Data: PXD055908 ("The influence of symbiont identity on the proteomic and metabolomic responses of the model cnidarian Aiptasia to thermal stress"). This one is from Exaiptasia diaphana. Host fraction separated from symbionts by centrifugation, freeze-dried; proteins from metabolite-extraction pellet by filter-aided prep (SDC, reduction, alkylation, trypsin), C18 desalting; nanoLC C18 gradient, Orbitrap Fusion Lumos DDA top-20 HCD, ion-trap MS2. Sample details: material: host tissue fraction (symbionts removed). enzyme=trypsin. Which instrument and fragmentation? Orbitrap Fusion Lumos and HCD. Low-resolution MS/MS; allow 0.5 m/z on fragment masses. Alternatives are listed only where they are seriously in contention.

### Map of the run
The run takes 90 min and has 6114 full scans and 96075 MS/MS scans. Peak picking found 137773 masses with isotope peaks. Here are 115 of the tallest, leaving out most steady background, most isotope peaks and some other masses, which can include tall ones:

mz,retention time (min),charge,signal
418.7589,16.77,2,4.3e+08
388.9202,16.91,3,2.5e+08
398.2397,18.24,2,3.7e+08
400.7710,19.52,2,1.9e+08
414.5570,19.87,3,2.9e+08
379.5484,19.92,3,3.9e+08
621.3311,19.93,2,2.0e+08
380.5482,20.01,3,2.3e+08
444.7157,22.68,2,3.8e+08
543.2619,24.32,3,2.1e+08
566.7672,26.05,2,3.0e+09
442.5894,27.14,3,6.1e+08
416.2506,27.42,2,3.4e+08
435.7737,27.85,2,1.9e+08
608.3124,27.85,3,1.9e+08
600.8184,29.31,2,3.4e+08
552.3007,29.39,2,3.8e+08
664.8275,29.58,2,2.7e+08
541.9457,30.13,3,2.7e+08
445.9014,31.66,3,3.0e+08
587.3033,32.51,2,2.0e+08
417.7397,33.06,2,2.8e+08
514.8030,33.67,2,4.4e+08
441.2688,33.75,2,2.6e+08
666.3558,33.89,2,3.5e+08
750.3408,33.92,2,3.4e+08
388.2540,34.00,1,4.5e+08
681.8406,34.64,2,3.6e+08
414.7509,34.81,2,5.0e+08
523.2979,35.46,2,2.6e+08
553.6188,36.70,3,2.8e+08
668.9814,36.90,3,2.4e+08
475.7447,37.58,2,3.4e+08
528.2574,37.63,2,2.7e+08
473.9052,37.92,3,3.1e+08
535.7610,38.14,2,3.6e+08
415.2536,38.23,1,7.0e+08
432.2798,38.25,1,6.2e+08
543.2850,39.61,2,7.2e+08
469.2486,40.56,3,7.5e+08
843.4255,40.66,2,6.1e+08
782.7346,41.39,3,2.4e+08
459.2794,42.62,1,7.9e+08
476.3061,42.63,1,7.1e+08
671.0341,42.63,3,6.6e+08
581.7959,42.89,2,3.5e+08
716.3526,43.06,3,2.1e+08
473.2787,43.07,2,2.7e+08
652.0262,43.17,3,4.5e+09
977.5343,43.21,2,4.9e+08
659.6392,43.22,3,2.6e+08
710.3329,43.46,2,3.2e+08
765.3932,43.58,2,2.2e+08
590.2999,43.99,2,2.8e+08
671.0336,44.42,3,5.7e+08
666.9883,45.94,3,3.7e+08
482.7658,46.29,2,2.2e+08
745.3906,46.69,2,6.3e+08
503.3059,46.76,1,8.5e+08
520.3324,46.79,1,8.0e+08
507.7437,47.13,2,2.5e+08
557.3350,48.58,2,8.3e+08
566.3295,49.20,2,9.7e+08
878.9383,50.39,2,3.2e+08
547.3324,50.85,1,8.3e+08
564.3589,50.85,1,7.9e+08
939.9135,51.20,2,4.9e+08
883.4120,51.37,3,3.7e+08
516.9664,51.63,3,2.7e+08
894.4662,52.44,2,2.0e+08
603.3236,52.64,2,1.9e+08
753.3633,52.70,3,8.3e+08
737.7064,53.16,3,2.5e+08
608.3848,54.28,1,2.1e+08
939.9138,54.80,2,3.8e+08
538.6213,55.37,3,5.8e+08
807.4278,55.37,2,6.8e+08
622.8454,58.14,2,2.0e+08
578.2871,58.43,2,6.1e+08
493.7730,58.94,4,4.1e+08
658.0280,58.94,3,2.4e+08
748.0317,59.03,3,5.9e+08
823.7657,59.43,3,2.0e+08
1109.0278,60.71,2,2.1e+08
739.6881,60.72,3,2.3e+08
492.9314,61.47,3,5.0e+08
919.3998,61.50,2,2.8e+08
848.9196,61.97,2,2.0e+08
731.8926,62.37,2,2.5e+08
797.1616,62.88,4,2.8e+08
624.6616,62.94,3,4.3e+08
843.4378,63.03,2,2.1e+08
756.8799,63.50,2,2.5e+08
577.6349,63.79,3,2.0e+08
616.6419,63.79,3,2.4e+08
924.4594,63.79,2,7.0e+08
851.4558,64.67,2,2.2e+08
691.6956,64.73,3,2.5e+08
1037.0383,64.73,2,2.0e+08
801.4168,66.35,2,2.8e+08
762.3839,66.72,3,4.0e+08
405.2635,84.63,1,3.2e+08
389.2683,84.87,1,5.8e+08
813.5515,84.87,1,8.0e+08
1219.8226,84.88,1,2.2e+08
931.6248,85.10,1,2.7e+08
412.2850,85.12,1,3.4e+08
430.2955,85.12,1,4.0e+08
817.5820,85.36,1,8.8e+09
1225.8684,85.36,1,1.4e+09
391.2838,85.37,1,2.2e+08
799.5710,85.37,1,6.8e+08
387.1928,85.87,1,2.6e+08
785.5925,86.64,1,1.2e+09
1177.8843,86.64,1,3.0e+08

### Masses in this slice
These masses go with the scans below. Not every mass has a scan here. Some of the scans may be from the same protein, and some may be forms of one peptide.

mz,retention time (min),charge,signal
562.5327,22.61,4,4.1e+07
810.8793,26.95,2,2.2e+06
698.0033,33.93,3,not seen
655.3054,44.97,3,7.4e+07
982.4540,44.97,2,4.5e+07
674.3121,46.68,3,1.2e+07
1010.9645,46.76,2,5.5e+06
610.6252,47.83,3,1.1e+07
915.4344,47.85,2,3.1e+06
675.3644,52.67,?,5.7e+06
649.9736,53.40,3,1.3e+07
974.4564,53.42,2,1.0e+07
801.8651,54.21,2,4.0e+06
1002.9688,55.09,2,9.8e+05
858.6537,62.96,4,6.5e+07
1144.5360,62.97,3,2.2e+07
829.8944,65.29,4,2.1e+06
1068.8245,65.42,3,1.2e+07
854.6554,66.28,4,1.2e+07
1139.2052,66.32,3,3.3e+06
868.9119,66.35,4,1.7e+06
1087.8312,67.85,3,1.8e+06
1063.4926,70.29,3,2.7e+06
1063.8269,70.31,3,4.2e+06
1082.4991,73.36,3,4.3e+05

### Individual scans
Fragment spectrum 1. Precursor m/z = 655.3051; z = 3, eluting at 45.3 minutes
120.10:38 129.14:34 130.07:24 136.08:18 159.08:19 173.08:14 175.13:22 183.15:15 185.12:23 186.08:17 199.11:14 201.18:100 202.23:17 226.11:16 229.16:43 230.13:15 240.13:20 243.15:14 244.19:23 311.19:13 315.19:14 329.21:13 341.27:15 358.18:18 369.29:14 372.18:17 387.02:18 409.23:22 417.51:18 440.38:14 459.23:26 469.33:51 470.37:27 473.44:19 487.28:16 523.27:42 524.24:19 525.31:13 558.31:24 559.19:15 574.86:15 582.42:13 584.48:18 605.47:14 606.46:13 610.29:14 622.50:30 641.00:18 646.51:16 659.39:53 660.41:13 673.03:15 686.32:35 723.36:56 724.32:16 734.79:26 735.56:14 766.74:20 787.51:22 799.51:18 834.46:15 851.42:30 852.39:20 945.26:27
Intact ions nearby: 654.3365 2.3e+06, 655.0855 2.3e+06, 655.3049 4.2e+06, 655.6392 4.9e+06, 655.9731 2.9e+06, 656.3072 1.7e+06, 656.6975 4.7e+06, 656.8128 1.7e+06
Suggested sequence: DLEEQALANEQTVNSM[Oxidation]R
Match confidence: almost certain, 99%
Peak assignments: {"y1": 175.13, "a2": 201.18, "b2": 229.16, "b3": 358.18, "y3": 409.23, "a4": 459.23, "b4": 487.28, "y4": 523.27, "y4 isotope": 524.24, "y5": 622.50, "b6": 686.32, "y6": 723.36, "y6 isotope": 724.32, "b7": 799.51, "y7": 851.42, "y7 isotope": 852.39}

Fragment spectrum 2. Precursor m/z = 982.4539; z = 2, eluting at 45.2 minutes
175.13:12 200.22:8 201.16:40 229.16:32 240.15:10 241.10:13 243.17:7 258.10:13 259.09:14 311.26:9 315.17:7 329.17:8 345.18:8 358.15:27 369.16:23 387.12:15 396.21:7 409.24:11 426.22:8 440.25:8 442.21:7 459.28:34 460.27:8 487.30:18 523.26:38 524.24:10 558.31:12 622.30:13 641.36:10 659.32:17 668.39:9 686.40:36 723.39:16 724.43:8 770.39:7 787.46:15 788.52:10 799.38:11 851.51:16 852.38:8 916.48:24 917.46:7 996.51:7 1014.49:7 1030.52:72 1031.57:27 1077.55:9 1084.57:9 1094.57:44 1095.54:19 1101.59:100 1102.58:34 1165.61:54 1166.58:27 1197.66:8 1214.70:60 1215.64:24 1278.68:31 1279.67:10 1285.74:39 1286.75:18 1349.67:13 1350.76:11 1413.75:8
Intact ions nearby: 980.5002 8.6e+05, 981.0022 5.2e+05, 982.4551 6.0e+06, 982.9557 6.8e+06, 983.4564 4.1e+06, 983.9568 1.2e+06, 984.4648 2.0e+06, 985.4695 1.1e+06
Same neutral mass as scan 1, at another charge and at about the same time. The peaks in common include that scan's b6, b7, y1, y3, y4, y5, y6 and y7.
Suggested sequence: DLEEQALANEQTVNSM[Oxidation]R
Match confidence: almost certain, 99%
Peak assignments: {"y1": 175.13, "a2": 201.16, "b2": 229.16, "b3": 358.15, "y3": 409.24, "a4": 459.28, "b4": 487.30, "y4": 523.26, "y4 isotope": 524.24, "y5": 622.30, "b6-H2O": 668.39, "b6": 686.40, "y6": 723.39, "y6 isotope": 724.43, "b7": 799.38, "y7": 851.51, "y9-NH3": 1077.55, "y9": 1094.57, "y10": 1165.61, "y10 isotope": 1166.58, "y11": 1278.68, "y11 isotope": 1279.67, "y12": 1349.67, "y12 isotope": 1350.76, "a13": 1413.75}

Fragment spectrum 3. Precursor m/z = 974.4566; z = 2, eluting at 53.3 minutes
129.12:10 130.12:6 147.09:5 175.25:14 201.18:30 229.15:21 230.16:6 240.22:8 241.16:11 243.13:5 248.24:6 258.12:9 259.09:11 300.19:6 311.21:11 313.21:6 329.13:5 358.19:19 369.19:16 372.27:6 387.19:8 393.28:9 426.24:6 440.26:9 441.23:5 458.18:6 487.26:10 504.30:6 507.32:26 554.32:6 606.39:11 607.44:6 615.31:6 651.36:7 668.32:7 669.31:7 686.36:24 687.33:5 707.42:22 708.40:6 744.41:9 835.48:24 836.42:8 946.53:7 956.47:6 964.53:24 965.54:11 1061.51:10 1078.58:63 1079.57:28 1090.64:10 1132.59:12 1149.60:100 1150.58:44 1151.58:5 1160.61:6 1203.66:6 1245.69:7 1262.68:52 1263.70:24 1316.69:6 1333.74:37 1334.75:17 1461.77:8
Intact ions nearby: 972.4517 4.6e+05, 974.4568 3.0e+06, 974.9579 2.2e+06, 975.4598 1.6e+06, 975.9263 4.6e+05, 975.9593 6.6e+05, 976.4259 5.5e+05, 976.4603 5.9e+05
Compared with scan 2, this peptide measures about 15.99 Da lighter. The peaks in common include that scan's b2, b3, b4, b6 and y1. Moved by the same mass: scan 2's y3 to 393.28, y4 to 507.32, y5 to 606.39, y6 to 707.42, y7 to 835.48.
Suggested sequence: DLEEQALANEQTVNSMR
Match confidence: almost certain, 99%
Peak assignments: {"y1": 175.25, "a2": 201.18, "b2": 229.15, "b3": 358.19, "y3": 393.28, "b4": 487.26, "y4": 507.32, "y5": 606.39, "y5 isotope": 607.44, "b5": 615.31, "b6-H2O": 668.32, "b6": 686.36, "b6 isotope": 687.33, "y6": 707.42, "y6 isotope": 708.40, "y7": 835.48, "y7 isotope": 836.42, "y8-H2O": 946.53, "a9": 956.47, "y8": 964.53, "y9-NH3": 1061.51, "y9": 1078.58, "y9 isotope": 1079.57, "y10-NH3": 1132.59, "y10": 1149.60, "y10 isotope": 1150.58, "y11-NH3": 1245.69, "y11": 1262.68, "y11 isotope": 1263.70, "y12-NH3": 1316.69, "y12": 1333.74, "y12 isotope": 1334.75, "y13": 1461.77}

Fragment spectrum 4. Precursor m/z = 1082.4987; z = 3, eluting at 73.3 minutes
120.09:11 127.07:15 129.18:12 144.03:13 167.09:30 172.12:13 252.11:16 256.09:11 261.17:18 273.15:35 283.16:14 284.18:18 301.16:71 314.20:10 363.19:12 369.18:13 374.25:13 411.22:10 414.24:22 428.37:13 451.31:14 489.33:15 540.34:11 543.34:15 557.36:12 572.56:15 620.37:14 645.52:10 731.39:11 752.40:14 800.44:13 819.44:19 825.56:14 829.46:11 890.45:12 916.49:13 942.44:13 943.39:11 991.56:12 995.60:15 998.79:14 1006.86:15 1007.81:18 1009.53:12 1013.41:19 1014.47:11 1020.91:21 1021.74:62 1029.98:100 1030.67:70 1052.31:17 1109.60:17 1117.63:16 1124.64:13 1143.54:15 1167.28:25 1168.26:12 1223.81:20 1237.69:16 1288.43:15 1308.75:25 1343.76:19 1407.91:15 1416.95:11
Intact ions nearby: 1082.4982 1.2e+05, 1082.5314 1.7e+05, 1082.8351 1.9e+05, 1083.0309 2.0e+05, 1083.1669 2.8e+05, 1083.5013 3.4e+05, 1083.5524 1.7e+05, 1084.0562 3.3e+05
Suggested sequence: [Carbamidomethyl]-NELEQELDDLNDRLDEAGGATAAQMDLNK
Match confidence: highly likely, 85%
Peak assignments: {"y1-H2O": 129.18, "a1": 144.03, "b1": 172.12, "y2": 261.17, "a2": 273.15, "b2-H2O": 283.16, "b2": 301.16, "y3": 374.25, "b3": 414.24, "y4": 489.33, "b4": 543.34, "y5": 620.37, "y6-NH3": 731.39, "b6": 800.44, "y7": 819.44, "y8": 890.45, "y9": 991.56, "y19++": 995.60, "y20++": 1052.31, "y21++": 1109.60, "b9": 1143.54, "y22++": 1167.28, "y23++": 1223.81, "y24++": 1288.43, "y26++": 1416.95}

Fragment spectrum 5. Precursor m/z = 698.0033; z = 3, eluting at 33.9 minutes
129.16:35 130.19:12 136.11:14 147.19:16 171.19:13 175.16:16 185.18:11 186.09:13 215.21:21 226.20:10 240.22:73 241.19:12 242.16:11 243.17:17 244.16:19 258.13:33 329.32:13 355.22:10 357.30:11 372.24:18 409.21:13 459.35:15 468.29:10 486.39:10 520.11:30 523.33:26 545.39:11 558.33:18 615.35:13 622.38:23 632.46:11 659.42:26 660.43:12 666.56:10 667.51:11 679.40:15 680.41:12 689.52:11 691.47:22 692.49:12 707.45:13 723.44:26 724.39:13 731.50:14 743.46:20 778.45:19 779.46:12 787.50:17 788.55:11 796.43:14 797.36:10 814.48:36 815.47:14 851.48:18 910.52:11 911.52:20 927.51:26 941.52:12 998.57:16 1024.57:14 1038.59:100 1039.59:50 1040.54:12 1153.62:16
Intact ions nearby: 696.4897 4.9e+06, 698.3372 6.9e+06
Relative to scan 1, this peptide measures about 128.09 Da heavier. Shared peaks include scan 1's y1, y3, y4, y5, y6 and y7. Moved by the same mass: that scan's b2 to 357.30 (b3 here), b3 to 486.39 (b4 here), b4 to 615.35 (b5 here), b6 to 814.48 (b7 here), b7 to 927.51 (b8 here).
Suggested sequence: KDLEEQALANEQTVNSM[Oxidation]R
Match confidence: almost certain, 99%
Peak assignments: {"y1": 175.16, "b2-H2O": 226.20, "b2": 244.16, "a3": 329.32, "b3": 357.30, "b6++": 372.24, "y3": 409.21, "b4-H2O": 468.29, "b4": 486.39, "y4": 523.33, "b5": 615.35, "y5": 622.38, "y6": 723.44, "y6 isotope": 724.39, "b6": 743.46, "b7-H2O": 796.43, "b7": 814.48, "b7 isotope": 815.47, "y7": 851.48, "b8-NH3": 910.52, "b8": 927.51, "b9": 998.57}

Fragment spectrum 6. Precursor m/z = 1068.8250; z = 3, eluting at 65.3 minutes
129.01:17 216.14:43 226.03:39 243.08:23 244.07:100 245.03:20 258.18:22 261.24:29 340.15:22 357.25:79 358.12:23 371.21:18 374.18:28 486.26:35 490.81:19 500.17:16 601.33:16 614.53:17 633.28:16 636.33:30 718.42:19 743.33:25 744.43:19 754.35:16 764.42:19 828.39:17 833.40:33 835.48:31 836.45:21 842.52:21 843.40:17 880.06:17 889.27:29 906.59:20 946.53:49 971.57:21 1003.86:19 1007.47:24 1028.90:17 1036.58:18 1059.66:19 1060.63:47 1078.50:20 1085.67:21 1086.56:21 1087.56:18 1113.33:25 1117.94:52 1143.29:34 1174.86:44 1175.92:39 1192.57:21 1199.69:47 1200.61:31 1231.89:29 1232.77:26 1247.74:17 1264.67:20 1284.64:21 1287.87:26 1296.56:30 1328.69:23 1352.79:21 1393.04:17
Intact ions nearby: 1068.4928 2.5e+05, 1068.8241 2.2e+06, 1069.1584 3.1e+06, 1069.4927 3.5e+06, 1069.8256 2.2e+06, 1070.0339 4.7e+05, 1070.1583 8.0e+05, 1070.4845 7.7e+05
Suggested sequence: NELEQELDDLNDRLDEAGGATAAQM[Oxidation]DLNK
Match confidence: almost certain, 99%
Peak assignments: {"a2": 216.14, "b2-H2O": 226.03, "b2": 244.07, "y2": 261.24, "b3-NH3": 340.15, "b3": 357.25, "b3 isotope": 358.12, "y3": 374.18, "b4": 486.26, "y5": 636.33, "b6": 743.33, "y15++": 754.35, "y6": 764.42, "y7": 835.48, "y7 isotope": 836.45, "y17-H2O++": 880.06, "y17++": 889.27, "y8": 906.59, "y18++": 946.53, "b8 or b16++": 971.57, "y19++": 1003.86, "y9": 1007.47, "y10": 1078.50, "y21++": 1117.94, "y22++": 1174.86, "y12": 1192.57, "b10": 1199.69, "b10 isotope": 1200.61, "y23++": 1231.89, "y24++ or b11-NH3": 1296.56}

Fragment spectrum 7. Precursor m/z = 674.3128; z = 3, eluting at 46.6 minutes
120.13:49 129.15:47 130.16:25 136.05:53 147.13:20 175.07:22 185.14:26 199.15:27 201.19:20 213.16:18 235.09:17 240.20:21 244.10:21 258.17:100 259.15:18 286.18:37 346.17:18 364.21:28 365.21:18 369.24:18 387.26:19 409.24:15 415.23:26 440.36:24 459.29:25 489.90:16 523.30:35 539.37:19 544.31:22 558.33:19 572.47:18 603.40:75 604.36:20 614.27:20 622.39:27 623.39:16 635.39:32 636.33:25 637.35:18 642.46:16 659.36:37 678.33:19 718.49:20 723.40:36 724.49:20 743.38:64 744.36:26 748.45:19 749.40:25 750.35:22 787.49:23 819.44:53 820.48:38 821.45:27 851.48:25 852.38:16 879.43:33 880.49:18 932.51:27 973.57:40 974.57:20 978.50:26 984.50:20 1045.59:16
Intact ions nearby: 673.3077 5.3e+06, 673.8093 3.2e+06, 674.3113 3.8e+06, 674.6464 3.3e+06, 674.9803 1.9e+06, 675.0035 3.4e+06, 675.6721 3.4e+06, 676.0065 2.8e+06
Against scan 1, this peptide measures about 57.02 Da heavier. Shared peaks include scan 1's y1, y3, y4, y5, y6 and y7. Moved by the same mass: that scan's b2 to 286.18, b3 to 415.23, b4 to 544.31, b6 to 743.38.
Suggested sequence: [Carbamidomethyl]-DLEEQALANEQTVNSM[Oxidation]R
Match confidence: more likely than not, 70%
Peak assignments: {"y1": 175.07, "a2": 258.17, "b2": 286.18, "a3": 387.26, "y3": 409.24, "b3": 415.23, "y4": 523.30, "b4": 544.31, "y5": 622.39, "y6": 723.40, "y6 isotope": 724.49, "b6": 743.38, "b6 isotope": 744.36, "y7": 851.48, "y7 isotope": 852.38}

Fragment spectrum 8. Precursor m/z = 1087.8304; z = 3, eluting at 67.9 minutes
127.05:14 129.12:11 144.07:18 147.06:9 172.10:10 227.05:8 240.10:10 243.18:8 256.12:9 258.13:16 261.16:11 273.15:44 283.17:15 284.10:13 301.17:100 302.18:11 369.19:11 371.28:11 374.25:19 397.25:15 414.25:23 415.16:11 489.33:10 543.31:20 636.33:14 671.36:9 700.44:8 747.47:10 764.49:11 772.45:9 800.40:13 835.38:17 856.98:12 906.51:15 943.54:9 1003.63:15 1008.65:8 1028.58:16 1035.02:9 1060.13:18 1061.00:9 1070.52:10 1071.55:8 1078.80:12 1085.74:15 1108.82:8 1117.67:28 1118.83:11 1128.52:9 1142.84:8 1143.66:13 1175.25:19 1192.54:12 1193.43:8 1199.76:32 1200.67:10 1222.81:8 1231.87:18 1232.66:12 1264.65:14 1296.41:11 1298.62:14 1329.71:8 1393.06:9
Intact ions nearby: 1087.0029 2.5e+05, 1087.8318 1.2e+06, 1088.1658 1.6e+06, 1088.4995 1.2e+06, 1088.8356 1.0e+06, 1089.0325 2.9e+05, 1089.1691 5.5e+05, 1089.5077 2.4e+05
Compared with scan 6, this peptide measures about 57.02 Da heavier. Recurring here: scan 6's y5, y6, y7, y8, y12, y19++, y22++ and y23++. Shifted by that mass: that scan's b2 to 301.17, b3 to 414.25, b4 to 543.31, b6 to 800.40.
Suggested sequence: [Carbamidomethyl]-NELEQELDDLNDRLDEAGGATAAQM[Oxidation]DLNK
Match confidence: highly likely, 90%
Peak assignments: {"y1-H2O": 129.12, "a1": 144.07, "y1": 147.06, "b1": 172.10, "y2-H2O": 243.18, "y2": 261.16, "a2": 273.15, "b2-H2O": 283.17, "b2": 301.17, "y3": 374.25, "b3-NH3": 397.25, "b3": 414.25, "y4": 489.33, "b4": 543.31, "y5": 636.33, "b5": 671.36, "y6": 764.49, "b6": 800.40, "y7": 835.38, "y8": 906.51, "y19++": 1003.63, "b8": 1028.58, "y20++": 1060.13, "y21++ or y11-H2O": 1117.67, "b9": 1143.66, "y22++": 1175.25, "y12": 1192.54, "y12 isotope": 1193.43, "y23-H2O++": 1222.81, "y23++": 1231.87, "y24++": 1296.41}

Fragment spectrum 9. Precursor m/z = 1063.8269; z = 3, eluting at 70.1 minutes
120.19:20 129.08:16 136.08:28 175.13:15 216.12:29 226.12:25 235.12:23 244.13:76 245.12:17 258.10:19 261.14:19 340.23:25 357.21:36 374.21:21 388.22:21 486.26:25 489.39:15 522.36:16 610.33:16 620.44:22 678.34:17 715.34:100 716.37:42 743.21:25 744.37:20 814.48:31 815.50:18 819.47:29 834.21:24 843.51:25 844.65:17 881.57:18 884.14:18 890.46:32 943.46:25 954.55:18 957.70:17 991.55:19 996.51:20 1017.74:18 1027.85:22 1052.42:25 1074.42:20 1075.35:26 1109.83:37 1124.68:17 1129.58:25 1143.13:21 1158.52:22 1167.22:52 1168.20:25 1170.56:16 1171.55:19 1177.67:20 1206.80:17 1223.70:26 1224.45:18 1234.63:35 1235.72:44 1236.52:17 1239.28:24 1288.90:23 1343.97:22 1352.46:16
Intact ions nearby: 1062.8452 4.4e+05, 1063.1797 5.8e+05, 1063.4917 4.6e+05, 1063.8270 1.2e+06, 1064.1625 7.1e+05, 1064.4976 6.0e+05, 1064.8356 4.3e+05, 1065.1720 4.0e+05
Suggested sequence: NELEQELDDLNDRLDEAGGATAAQMDLNK with an M+1 precursor
Match confidence: almost certain, 98%
Peak assignments: {"y1-H2O": 129.08, "a2": 216.12, "b2-H2O": 226.12, "b2": 244.13, "y2": 261.14, "b3-NH3": 340.23, "b3": 357.21, "y3": 374.21, "b4": 486.26, "y4": 489.39, "y5": 620.44, "b6": 743.21, "y7": 819.47, "y8": 890.46, "a8": 943.46, "y9": 991.55, "y20++": 1052.42, "y21++": 1109.83, "y22++": 1167.22, "a10": 1171.55, "y23++": 1223.70, "y25++": 1352.46}

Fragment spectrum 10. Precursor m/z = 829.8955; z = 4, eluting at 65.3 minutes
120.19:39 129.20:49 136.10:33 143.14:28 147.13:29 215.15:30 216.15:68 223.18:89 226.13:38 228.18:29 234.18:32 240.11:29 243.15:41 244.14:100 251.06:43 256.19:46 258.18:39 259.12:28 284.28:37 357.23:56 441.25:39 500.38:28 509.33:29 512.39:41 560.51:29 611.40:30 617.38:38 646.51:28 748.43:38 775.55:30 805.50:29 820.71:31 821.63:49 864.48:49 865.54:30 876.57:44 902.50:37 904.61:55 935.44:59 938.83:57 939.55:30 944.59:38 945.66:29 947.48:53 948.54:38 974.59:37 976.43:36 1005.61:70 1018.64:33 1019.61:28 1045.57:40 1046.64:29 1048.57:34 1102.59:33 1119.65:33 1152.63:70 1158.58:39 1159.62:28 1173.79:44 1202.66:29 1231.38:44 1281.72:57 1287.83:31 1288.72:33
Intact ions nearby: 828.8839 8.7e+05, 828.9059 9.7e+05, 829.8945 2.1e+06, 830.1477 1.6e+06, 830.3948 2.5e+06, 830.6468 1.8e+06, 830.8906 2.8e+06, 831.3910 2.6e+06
Relative to scan 6, this peptide measures about 112.10 Da heavier. The peaks in common include that scan's b2 and b3. Moved by the same mass: scan 6's y5 to 748.43 (y6 here), y6 to 876.57 (y7 here), y7 to 947.48 (y8 here), y8 to 1018.64 (y9 here), y9 to 1119.65 (y10 here).
Suggested sequence: NELEQELDDLNDRLDEAGGATAAQMDLNKK
Match confidence: highly likely, 90%
Peak assignments: {"y1-H2O": 129.20, "y1": 147.13, "a2": 216.15, "b2": 244.14, "b3": 357.23, "y10++": 560.51, "y5": 617.38, "y6": 748.43, "y7": 876.57, "y8": 947.48, "y8 isotope": 948.54, "y9": 1018.64, "y10": 1119.65, "y22++": 1173.79, "y23++": 1231.38, "y24++": 1287.83}

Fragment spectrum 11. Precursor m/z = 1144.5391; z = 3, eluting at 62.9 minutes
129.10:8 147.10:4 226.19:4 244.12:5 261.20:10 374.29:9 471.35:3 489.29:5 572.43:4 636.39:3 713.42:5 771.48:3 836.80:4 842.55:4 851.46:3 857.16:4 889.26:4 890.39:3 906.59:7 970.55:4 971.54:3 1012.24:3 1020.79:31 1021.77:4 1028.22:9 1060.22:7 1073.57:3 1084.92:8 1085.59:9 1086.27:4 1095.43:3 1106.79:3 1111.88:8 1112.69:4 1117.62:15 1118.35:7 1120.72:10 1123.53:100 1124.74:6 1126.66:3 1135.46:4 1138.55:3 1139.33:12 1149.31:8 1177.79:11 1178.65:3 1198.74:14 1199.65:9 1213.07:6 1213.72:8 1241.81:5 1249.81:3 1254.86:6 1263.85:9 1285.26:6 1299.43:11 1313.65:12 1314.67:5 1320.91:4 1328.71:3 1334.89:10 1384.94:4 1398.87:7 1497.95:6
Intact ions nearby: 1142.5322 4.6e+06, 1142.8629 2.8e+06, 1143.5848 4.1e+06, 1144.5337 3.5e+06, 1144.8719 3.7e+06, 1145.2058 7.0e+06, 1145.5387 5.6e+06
Relative to scan 8, this peptide measures about 170.13 Da heavier. Shared peaks include scan 8's y1, y2, y3, y4, y5 and y20++. Moved by the same mass: scan 8's b4 to 713.42 (b6 here), b6 to 970.55 (b8 here), b8 to 1198.74 (b10 here), b9 to 1313.65 (b11 here).
Suggested sequence: ARNELEQELDDLNDRLDEAGGATAAQM[Oxidation]DLNK
Match confidence: almost certain, 99%
Peak assignments: {"y1-H2O": 129.10, "y1": 147.10, "y2": 261.20, "y3": 374.29, "y4": 489.29, "y5": 636.39, "b6": 713.42, "y17++": 889.26, "b8": 970.55, "b8 isotope": 971.54, "b17++": 1020.79, "y20++": 1060.22, "b18++": 1084.92, "b19-H2O++": 1111.88, "y21++ or y11-H2O": 1117.62, "b19++": 1120.72, "y11": 1135.46, "b20++": 1149.31, "b21++": 1177.79, "b10": 1198.74, "b10 isotope": 1199.65, "b22++": 1213.07, "b23-H2O++": 1254.86, "b23++ or y13": 1263.85, "b24++": 1299.43, "b11": 1313.65, "b11 isotope": 1314.67, "b25++": 1334.89}

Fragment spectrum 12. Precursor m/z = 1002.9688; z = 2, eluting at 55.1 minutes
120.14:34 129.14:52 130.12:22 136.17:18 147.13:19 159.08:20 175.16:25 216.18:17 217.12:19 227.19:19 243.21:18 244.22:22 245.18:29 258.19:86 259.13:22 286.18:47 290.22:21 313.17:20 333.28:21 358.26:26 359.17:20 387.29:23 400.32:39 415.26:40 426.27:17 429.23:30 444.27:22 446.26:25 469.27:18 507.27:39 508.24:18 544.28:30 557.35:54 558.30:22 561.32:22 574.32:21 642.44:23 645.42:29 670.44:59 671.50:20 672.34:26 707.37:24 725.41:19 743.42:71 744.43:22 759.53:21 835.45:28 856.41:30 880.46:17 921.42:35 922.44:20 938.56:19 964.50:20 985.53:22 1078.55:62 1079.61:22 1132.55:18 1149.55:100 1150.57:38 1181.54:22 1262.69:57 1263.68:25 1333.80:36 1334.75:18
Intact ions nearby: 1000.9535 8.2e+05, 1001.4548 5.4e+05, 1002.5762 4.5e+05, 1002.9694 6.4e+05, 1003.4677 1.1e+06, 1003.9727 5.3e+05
Relative to scan 3, this peptide measures about 57.02 Da heavier. Shared peaks include that scan's y4, y6, y7, y8, y9, y10, y11 and y12. Moved by the same mass: scan 3's b2 to 286.18, b3 to 415.26, b4 to 544.28, b5 to 672.34, b6 to 743.42.
Suggested sequence: [Carbamidomethyl]-DLEEQALANEQTVNSMR
Match confidence: more likely than not, 65%
Competing matches: D[Carbamidomethyl]LEEQALANEQTVNSMR [less likely, 5%]
Peak assignments (top candidate): {"y1": 175.16, "a2": 258.19, "b2": 286.18, "a3": 387.29, "b3": 415.26, "y4": 507.27, "b4": 544.28, "b5": 672.34, "y6": 707.37, "b6-H2O": 725.41, "b6": 743.42, "b6 isotope": 744.43, "y7": 835.45, "b7": 856.41, "y8": 964.50, "y9": 1078.55, "y9 isotope": 1079.61, "y10-NH3": 1132.55, "y10": 1149.55, "y10 isotope": 1150.57, "y11": 1262.69, "y11 isotope": 1263.68, "y12": 1333.80, "y12 isotope": 1334.75}

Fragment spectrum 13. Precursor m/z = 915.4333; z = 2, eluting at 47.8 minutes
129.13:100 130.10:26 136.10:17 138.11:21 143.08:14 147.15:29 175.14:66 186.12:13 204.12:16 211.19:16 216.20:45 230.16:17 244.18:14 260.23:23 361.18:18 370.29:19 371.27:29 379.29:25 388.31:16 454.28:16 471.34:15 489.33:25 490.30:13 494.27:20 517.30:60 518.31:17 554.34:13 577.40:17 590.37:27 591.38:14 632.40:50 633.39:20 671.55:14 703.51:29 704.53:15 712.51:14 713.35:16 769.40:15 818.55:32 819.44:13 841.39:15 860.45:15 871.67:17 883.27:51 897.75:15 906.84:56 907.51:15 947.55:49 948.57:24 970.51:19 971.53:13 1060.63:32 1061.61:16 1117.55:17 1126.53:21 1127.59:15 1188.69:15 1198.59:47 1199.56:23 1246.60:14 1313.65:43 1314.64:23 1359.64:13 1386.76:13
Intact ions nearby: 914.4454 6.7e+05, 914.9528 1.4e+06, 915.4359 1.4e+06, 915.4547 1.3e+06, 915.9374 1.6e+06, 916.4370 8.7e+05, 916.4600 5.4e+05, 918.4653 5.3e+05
Relative to scan 11, the neutral mass is about 1601.74 Da lighter. Recurring here: that scan's b6, b8, b10 and b11.
Suggested sequence: ARNELEQELDDLNDR
Match confidence: almost certain, 99%
Peak assignments: {"y1": 175.14, "b2-NH3": 211.19, "b4-NH3": 454.28, "b4": 471.34, "y4": 517.30, "y4 isotope": 518.31, "y5": 632.40, "y5 isotope": 633.39, "b6": 713.35, "b7": 841.39, "y7": 860.45, "precursor-H2O++": 906.84, "b8": 970.51, "b8 isotope": 971.53, "y9": 1117.55, "b10": 1198.59, "b10 isotope": 1199.56, "y10": 1246.60, "b11": 1313.65, "b11 isotope": 1314.64, "y11": 1359.64}

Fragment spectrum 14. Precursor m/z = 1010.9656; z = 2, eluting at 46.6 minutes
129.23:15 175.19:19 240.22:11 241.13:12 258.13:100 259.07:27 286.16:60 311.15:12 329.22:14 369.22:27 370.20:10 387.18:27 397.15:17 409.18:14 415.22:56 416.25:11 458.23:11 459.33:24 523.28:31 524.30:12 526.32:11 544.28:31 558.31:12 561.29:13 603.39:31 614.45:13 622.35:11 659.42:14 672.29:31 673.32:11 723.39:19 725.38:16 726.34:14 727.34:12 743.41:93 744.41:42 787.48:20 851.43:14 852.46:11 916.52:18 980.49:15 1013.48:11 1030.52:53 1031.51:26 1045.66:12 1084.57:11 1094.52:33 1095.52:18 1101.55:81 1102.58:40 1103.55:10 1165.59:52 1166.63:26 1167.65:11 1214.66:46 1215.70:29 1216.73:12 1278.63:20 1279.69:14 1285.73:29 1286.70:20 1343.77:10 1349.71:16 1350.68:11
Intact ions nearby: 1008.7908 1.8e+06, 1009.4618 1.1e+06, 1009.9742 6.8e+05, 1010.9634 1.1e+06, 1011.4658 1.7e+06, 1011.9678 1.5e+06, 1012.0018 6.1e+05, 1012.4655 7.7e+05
Suggested sequence: [Carbamidomethyl]-DLEEQALANEQTVNSM[Oxidation]R
Match confidence: about even, 45%
Competing matches: D[Carbamidomethyl]LEEQALANEQTVNSM[Oxidation]R [less likely, 20%]
Peak assignments (top candidate): {"y1": 175.19, "a2": 258.13, "b2": 286.16, "a3": 387.18, "b3-H2O": 397.15, "y3": 409.18, "b3": 415.22, "b3 isotope": 416.25, "y4": 523.28, "y4 isotope": 524.30, "b4-H2O": 526.32, "b4": 544.28, "y5": 622.35, "b5": 672.29, "b5 isotope": 673.32, "y6": 723.39, "b6-H2O": 725.38, "b6": 743.41, "b6 isotope": 744.41, "y7": 851.43, "y8": 980.49, "a9": 1013.48, "y9": 1094.52, "y9 isotope": 1095.52, "y10": 1165.59, "y10 isotope": 1166.63, "y11": 1278.63, "y11 isotope": 1279.69, "y12": 1349.71, "y12 isotope": 1350.68}

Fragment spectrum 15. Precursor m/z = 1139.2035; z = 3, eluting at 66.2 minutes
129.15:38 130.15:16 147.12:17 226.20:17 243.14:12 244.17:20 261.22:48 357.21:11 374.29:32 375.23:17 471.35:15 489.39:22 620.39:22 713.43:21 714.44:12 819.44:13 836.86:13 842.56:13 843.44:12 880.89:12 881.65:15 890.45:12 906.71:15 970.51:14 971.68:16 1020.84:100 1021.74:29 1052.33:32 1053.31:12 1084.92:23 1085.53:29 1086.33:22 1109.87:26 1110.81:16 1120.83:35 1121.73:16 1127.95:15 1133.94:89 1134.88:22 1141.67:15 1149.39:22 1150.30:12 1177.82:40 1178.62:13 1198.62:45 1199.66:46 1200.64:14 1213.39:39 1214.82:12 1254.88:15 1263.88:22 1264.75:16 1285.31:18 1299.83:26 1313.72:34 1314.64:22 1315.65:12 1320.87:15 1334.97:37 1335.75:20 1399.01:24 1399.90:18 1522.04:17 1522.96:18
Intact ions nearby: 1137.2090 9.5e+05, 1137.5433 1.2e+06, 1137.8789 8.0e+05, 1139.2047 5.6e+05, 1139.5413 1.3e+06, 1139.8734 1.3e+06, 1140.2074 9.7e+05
Relative to scan 11, the neutral mass is about 16.01 Da lighter. Shared peaks include that scan's b20++, b21++, b22++, b25++, y1, y2, y3 and y4. Moved by the same mass, divided by the ion's charge: scan 11's y5 to 620.39, y17++ to 880.89, y20++ to 1052.33.
Suggested sequence: ARNELEQELDDLNDRLDEAGGATAAQMDLNK
Match confidence: almost certain, 99%
Peak assignments: {"y1-H2O": 129.15, "y1": 147.12, "y2-H2O": 243.14, "y2-NH3": 244.17, "y2": 261.22, "b6++ or y3-NH3": 357.21, "y3": 374.29, "b4 or y4-H2O": 471.35, "y4": 489.39, "y5": 620.39, "b6": 713.43, "b6 isotope": 714.44, "y7": 819.44, "y17++": 880.89, "y8": 890.45, "b15++": 906.71, "b8": 970.51, "b17++": 1020.84, "y20++": 1052.33, "b19++": 1120.83, "b20++": 1149.39, "b21++": 1177.82, "b10": 1198.62, "b22++": 1213.39, "y23-H2O++": 1214.82, "b23-H2O++": 1254.88, "b23++": 1263.88, "b11": 1313.72, "b11 isotope": 1314.64, "b25++": 1334.97, "b26++": 1399.01, "b28++": 1522.04}

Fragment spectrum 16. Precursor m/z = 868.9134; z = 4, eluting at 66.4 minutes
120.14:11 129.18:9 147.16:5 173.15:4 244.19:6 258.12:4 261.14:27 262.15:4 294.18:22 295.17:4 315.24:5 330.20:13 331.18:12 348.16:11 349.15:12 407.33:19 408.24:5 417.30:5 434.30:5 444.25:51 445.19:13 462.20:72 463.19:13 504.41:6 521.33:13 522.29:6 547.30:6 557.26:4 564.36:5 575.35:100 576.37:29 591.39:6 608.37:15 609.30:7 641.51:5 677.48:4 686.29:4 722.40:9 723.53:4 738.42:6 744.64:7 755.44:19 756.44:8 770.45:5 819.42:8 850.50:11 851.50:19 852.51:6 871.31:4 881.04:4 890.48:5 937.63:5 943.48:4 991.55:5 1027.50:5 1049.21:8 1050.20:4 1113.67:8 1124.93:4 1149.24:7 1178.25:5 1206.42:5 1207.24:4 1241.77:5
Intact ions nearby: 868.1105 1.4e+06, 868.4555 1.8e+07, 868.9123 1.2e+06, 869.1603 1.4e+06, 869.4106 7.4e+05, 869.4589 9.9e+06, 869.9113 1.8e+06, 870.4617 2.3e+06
Suggested sequence: not identified

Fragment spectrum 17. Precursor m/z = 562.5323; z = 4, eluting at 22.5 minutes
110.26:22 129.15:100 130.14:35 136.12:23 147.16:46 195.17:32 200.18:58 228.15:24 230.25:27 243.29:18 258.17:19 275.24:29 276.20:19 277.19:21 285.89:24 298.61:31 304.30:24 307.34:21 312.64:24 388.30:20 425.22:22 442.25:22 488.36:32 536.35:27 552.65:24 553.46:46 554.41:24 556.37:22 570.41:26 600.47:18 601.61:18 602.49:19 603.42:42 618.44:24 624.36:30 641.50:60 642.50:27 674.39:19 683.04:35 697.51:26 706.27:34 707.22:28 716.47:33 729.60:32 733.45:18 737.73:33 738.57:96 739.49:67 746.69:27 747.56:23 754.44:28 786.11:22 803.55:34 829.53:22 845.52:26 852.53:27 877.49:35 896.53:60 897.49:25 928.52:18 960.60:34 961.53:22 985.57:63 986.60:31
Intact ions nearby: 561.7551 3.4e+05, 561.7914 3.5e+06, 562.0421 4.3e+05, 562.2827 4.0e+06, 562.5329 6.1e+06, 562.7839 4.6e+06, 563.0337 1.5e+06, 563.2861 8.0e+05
Suggested sequence: AKQNQALQEM[Oxidation]QDELDNVKK with an M+1 precursor
Match confidence: almost certain, 99%
Peak assignments: {"y1-H2O": 129.15, "y1": 147.16, "b2": 200.18, "y2": 275.24, "b5++": 285.89, "b4-NH3": 425.22, "b4": 442.25, "y4": 488.36, "b5": 570.41, "y15+++": 602.49, "y5": 603.42, "y10++": 618.44, "b6-NH3": 624.36, "b6": 641.50, "b6 isotope": 642.50, "y11++": 683.04, "y6": 716.47, "b7": 754.44, "y13++": 803.55, "y7": 845.52, "y8": 960.60, "y8 isotope": 961.53}

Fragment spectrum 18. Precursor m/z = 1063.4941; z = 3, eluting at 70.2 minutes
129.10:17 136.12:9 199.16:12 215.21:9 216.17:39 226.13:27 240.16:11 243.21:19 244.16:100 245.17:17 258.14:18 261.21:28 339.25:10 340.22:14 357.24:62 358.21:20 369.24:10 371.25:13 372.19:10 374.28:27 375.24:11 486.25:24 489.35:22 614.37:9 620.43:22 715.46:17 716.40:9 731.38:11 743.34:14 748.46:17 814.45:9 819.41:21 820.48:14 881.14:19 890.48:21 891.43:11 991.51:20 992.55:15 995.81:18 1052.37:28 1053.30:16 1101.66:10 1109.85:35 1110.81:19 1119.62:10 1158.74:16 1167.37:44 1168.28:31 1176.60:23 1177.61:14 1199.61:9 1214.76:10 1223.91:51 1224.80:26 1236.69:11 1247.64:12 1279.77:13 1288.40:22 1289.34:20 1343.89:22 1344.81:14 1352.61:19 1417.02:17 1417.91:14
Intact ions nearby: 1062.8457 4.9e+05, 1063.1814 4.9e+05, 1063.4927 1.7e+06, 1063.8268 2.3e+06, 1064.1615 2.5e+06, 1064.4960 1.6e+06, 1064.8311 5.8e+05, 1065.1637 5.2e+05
Against scan 4, this peptide measures about 57.01 Da lighter. The peaks in common include that scan's y9, y19++, y20++, y21++, y22++, y23++, y24++ and y26++. Shifted by that mass: scan 4's b2 to 244.16, b3 to 357.24, b4 to 486.25, b6 to 743.34.
Suggested sequence: NELEQELDDLNDRLDEAGGATAAQMDLNK
Match confidence: almost certain, 99%
Peak assignments: {"y1-H2O": 129.10, "a2": 216.17, "b2-H2O": 226.13, "y2-H2O": 243.21, "b2": 244.16, "y2": 261.21, "b3-H2O": 339.25, "b3-NH3": 340.22, "b3": 357.24, "b3 isotope": 358.21, "y3": 374.28, "b4": 486.25, "y4": 489.35, "b5": 614.37, "y5": 620.43, "y6-NH3": 731.38, "b6": 743.34, "y6": 748.46, "y7": 819.41, "y7 isotope": 820.48, "y17++": 881.14, "y8": 890.48, "y8 isotope": 891.43, "y9": 991.51, "y9 isotope": 992.55, "y19++": 995.81, "y20++": 1052.37, "y21++": 1109.85, "y11": 1119.62, "y22++": 1167.37, "y12": 1176.60, "y12 isotope": 1177.61, "b10": 1199.61, "y23-H2O++": 1214.76, "y23++": 1223.91, "y13": 1247.64, "y24++": 1288.40, "y26++": 1417.02}

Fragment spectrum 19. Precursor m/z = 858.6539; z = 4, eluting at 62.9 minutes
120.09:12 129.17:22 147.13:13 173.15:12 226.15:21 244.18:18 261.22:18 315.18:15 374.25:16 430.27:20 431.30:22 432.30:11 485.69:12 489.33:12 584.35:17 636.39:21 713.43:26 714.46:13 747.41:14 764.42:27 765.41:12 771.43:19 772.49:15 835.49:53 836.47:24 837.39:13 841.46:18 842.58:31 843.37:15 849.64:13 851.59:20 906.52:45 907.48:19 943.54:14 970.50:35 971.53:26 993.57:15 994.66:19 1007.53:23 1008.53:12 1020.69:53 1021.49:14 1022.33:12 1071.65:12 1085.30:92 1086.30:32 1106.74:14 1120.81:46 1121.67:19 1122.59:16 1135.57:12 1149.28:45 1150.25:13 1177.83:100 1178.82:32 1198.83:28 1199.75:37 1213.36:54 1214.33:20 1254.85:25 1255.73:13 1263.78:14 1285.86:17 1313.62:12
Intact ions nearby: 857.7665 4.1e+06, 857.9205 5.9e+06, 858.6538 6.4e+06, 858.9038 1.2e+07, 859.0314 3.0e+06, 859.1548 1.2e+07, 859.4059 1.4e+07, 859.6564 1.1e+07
Same neutral mass as scan 11, in a different charge state and at about the same time. Shared peaks include scan 11's b21++, b22++, y1, y2, y3, y4, y5 and y11.
Suggested sequence: ARNELEQELDDLNDRLDEAGGATAAQM[Oxidation]DLNK
Match confidence: almost certain, 99%
Peak assignments: {"y1-H2O": 129.17, "y1": 147.13, "y2-NH3": 244.18, "y2": 261.22, "y3": 374.25, "y4": 489.33, "b5": 584.35, "y5": 636.39, "b6": 713.43, "b6 isotope": 714.46, "y6-NH3 or b19+++": 747.41, "y6": 764.42, "y6 isotope": 765.41, "y7": 835.49, "y7 isotope": 836.47, "b7": 841.46, "y8": 906.52, "y8 isotope": 907.48, "b8": 970.50, "b8 isotope": 971.53, "y19-H2O++": 994.66, "y9": 1007.53, "y9 isotope": 1008.53, "b17++": 1020.69, "b18++": 1085.30, "b19++": 1120.81, "y11": 1135.57, "b20++": 1149.28, "b21++": 1177.83, "b22++": 1213.36, "b23-H2O++": 1254.85, "b23++ or y13": 1263.78, "b11": 1313.62}

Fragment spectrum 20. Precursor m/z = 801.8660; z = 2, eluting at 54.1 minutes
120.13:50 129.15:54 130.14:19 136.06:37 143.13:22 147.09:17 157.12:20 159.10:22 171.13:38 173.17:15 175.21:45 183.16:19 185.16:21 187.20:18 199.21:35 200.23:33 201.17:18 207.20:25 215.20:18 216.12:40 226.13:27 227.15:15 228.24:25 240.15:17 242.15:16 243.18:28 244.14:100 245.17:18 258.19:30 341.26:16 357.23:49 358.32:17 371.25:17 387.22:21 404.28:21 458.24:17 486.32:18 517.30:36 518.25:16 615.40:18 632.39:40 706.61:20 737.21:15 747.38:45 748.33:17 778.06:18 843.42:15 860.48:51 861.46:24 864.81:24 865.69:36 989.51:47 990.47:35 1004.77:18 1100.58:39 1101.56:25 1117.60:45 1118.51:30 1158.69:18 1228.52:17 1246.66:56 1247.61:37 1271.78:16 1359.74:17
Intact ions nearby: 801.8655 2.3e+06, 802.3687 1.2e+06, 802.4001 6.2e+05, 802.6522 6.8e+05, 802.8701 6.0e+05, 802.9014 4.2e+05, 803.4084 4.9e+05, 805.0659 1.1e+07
Compared with scan 13, this peptide measures about 227.13 Da lighter. Recurring here: that scan's y1, y4, y5, y7, y9, y10 and y11. Shifted by that mass: that scan's b4 to 244.14 (b2 here), b6 to 486.32 (b4 here).
Suggested sequence: NELEQELDDLNDR
Match confidence: almost certain, 99%
Peak assignments: {"y1-H2O": 157.12, "y1": 175.21, "a2": 216.12, "b2-H2O": 226.13, "b2": 244.14, "b3": 357.23, "b3 isotope": 358.32, "y3-NH3": 387.22, "y3": 404.28, "a4": 458.24, "b4": 486.32, "y4": 517.30, "y4 isotope": 518.25, "y5": 632.39, "y6": 747.38, "y6 isotope": 748.33, "y7-NH3": 843.42, "y7": 860.48, "y7 isotope": 861.46, "y8": 989.51, "y8 isotope": 990.47, "y9-NH3": 1100.58, "y9-NH3 isotope": 1101.56, "y9": 1117.60, "y9 isotope": 1118.51, "y10": 1246.66, "y10 isotope": 1247.61, "y11": 1359.74}

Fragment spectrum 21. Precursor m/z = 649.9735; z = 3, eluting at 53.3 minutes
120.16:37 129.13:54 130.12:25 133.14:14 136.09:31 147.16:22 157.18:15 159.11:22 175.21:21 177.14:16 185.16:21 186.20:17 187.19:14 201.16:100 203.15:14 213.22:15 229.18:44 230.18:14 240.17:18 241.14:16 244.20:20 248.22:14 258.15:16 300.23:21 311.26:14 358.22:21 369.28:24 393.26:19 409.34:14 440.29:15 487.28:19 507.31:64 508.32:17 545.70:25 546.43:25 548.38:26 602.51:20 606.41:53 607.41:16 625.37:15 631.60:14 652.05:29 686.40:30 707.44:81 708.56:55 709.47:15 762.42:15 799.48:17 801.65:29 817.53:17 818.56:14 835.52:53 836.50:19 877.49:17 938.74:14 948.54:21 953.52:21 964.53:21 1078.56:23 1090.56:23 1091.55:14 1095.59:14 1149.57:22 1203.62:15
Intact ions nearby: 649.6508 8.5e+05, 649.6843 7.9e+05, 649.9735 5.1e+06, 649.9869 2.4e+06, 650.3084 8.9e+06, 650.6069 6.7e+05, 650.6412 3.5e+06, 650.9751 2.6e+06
Same neutral mass as scan 3, at another charge and at about the same time. The peaks in common include that scan's y3, y4, y5, y6, y7, y8, y9 and y10.
Suggested sequence: DLEEQALANEQTVNSMR
Match confidence: almost certain, 99%
Peak assignments: {"y1-H2O": 157.18, "y1": 175.21, "a2": 201.16, "b2": 229.18, "b3": 358.22, "y3": 393.26, "b4": 487.28, "y4": 507.31, "y4 isotope": 508.32, "b10-H2O++": 548.38, "y5": 606.41, "y5 isotope": 607.41, "b6": 686.40, "y6": 707.44, "b7": 799.48, "y7": 835.52, "y7 isotope": 836.50, "y8": 964.53, "y9": 1078.56, "b10-H2O": 1095.59, "y10": 1149.57}

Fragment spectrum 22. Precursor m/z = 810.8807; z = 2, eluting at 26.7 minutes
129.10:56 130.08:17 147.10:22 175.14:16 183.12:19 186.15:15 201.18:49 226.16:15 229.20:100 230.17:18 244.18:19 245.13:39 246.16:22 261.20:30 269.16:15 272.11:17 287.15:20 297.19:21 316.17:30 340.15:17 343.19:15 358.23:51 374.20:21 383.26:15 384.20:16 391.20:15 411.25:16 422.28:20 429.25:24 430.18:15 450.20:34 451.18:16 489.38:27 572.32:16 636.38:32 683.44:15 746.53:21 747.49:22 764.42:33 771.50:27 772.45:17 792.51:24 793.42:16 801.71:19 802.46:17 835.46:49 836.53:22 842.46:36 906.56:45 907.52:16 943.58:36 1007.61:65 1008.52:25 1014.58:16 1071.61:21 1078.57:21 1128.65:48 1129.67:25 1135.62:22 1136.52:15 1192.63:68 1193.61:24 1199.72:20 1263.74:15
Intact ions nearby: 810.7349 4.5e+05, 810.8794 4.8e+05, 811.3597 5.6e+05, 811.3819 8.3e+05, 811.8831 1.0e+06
Against scan 6, this peptide measures about 1583.71 Da lighter. Shared peaks include scan 6's y3, y5, y6, y7, y8, y9, y10 and y12.
Suggested sequence: LDEAGGATAAQM[Oxidation]DLNK
Match confidence: almost certain, 99%
Peak assignments: {"y1-H2O": 129.10, "y1": 147.10, "a2": 201.18, "b2": 229.20, "y2-NH3": 244.18, "y2": 261.20, "b3-H2O": 340.15, "b3": 358.23, "y3": 374.20, "b4-H2O": 411.25, "b4": 429.25, "y4": 489.38, "y5": 636.38, "y6-NH3": 747.49, "y6": 764.42, "y7": 835.46, "y7 isotope": 836.53, "y8": 906.56, "y8 isotope": 907.52, "y9": 1007.61, "y9 isotope": 1008.52, "y10": 1078.57, "y11": 1135.62, "y11 isotope": 1136.52, "y12": 1192.63, "y12 isotope": 1193.61, "y13": 1263.74}

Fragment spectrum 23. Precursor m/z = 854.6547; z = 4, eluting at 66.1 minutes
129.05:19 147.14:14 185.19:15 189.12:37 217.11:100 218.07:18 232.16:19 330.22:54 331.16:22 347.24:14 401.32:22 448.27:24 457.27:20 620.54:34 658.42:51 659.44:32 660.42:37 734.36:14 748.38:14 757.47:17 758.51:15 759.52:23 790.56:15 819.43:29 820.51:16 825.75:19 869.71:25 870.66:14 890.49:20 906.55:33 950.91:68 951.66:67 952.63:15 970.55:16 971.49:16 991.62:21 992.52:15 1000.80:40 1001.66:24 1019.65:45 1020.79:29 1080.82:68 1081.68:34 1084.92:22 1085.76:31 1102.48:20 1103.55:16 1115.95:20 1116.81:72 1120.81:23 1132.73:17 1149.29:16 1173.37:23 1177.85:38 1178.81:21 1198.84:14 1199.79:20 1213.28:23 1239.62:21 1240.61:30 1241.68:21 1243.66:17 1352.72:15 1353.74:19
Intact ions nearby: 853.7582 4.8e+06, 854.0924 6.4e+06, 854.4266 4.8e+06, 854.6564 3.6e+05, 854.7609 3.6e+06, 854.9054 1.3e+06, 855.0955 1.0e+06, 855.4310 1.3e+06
The same neutral mass as scan 15, at another charge and at about the same time. Recurring here: scan 15's b19++, b20++, b21++, b22++, y1, y5, y7 and y8.
Suggested sequence: ARNELEQELDDLNDRLDEAGGATAAQMDLNK
Match confidence: almost certain, 99%
Peak assignments: {"y1-H2O": 129.05, "y1": 147.14, "y5": 620.54, "y6": 748.38, "y7": 819.43, "y7 isotope": 820.51, "y8": 890.49, "b15++": 906.55, "b8": 970.55, "y9": 991.62, "y9 isotope": 992.52, "b18++": 1084.92, "y11-NH3": 1102.48, "y11-NH3 isotope": 1103.55, "b19++": 1120.81, "b20++": 1149.29, "b21++": 1177.85, "b22++": 1213.28}

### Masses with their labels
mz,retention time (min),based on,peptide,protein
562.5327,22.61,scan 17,AKQNQALQEM[Oxidation]QDELDNVKK with an M+1 precursor,Myosin heavy chain (A0A913XA98)
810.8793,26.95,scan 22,LDEAGGATAAQM[Oxidation]DLNK,Myosin heavy chain (A0A913XA98)
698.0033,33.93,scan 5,KDLEEQALANEQTVNSM[Oxidation]R,Myosin heavy chain (A0A913XA98)
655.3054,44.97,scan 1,DLEEQALANEQTVNSM[Oxidation]R,Myosin heavy chain (A0A913XA98)
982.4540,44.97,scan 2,DLEEQALANEQTVNSM[Oxidation]R,Myosin heavy chain (A0A913XA98)
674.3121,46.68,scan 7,[Carbamidomethyl]-DLEEQALANEQTVNSM[Oxidation]R (uncertain),"Myosin heavy chain (A0A913XA98), if the peptide is right"
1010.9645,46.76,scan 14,[Carbamidomethyl]-DLEEQALANEQTVNSM[Oxidation]R (only a guess),"Myosin heavy chain (A0A913XA98), if the peptide is right"
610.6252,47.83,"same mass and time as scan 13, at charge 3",ARNELEQELDDLNDR,Myosin heavy chain (A0A913XA98)
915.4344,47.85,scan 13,ARNELEQELDDLNDR,Myosin heavy chain (A0A913XA98)
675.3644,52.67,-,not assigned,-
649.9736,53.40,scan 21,DLEEQALANEQTVNSMR,Myosin heavy chain (A0A913XA98)
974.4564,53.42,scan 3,DLEEQALANEQTVNSMR,Myosin heavy chain (A0A913XA98)
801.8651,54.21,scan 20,NELEQELDDLNDR,Myosin heavy chain (A0A913XA98)
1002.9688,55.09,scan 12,[Carbamidomethyl]-DLEEQALANEQTVNSMR (uncertain),"Myosin heavy chain (A0A913XA98), if the peptide is right"
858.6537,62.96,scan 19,ARNELEQELDDLNDRLDEAGGATAAQM[Oxidation]DLNK,Myosin heavy chain (A0A913XA98)
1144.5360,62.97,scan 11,ARNELEQELDDLNDRLDEAGGATAAQM[Oxidation]DLNK,Myosin heavy chain (A0A913XA98)
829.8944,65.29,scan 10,NELEQELDDLNDRLDEAGGATAAQMDLNKK,Myosin heavy chain (A0A913XA98)
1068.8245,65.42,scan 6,NELEQELDDLNDRLDEAGGATAAQM[Oxidation]DLNK,Myosin heavy chain (A0A913XA98)
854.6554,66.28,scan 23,ARNELEQELDDLNDRLDEAGGATAAQMDLNK,Myosin heavy chain (A0A913XA98)
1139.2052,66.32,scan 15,ARNELEQELDDLNDRLDEAGGATAAQMDLNK,Myosin heavy chain (A0A913XA98)
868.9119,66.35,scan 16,not assigned,-
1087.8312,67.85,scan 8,[Carbamidomethyl]-NELEQELDDLNDRLDEAGGATAAQM[Oxidation]DLNK,Myosin heavy chain (A0A913XA98)
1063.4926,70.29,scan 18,NELEQELDDLNDRLDEAGGATAAQMDLNK,Myosin heavy chain (A0A913XA98)
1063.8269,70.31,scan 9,NELEQELDDLNDRLDEAGGATAAQMDLNK with an M+1 precursor,Myosin heavy chain (A0A913XA98)
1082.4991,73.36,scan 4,[Carbamidomethyl]-NELEQELDDLNDRLDEAGGATAAQMDLNK,Myosin heavy chain (A0A913XA98)

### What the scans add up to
- Scans 1, 2, 3, 4, 5, 6, 8, 9, 10, 11, 13, 15, 17, 18, 19, 20, 21, 22 and 23: 9 peptides of Myosin heavy chain (A0A913XA98). These scans cover residues 1121-1152 and 1162-1198 of its 1944 residues. Scans 7, 12 and 14 may belong here too.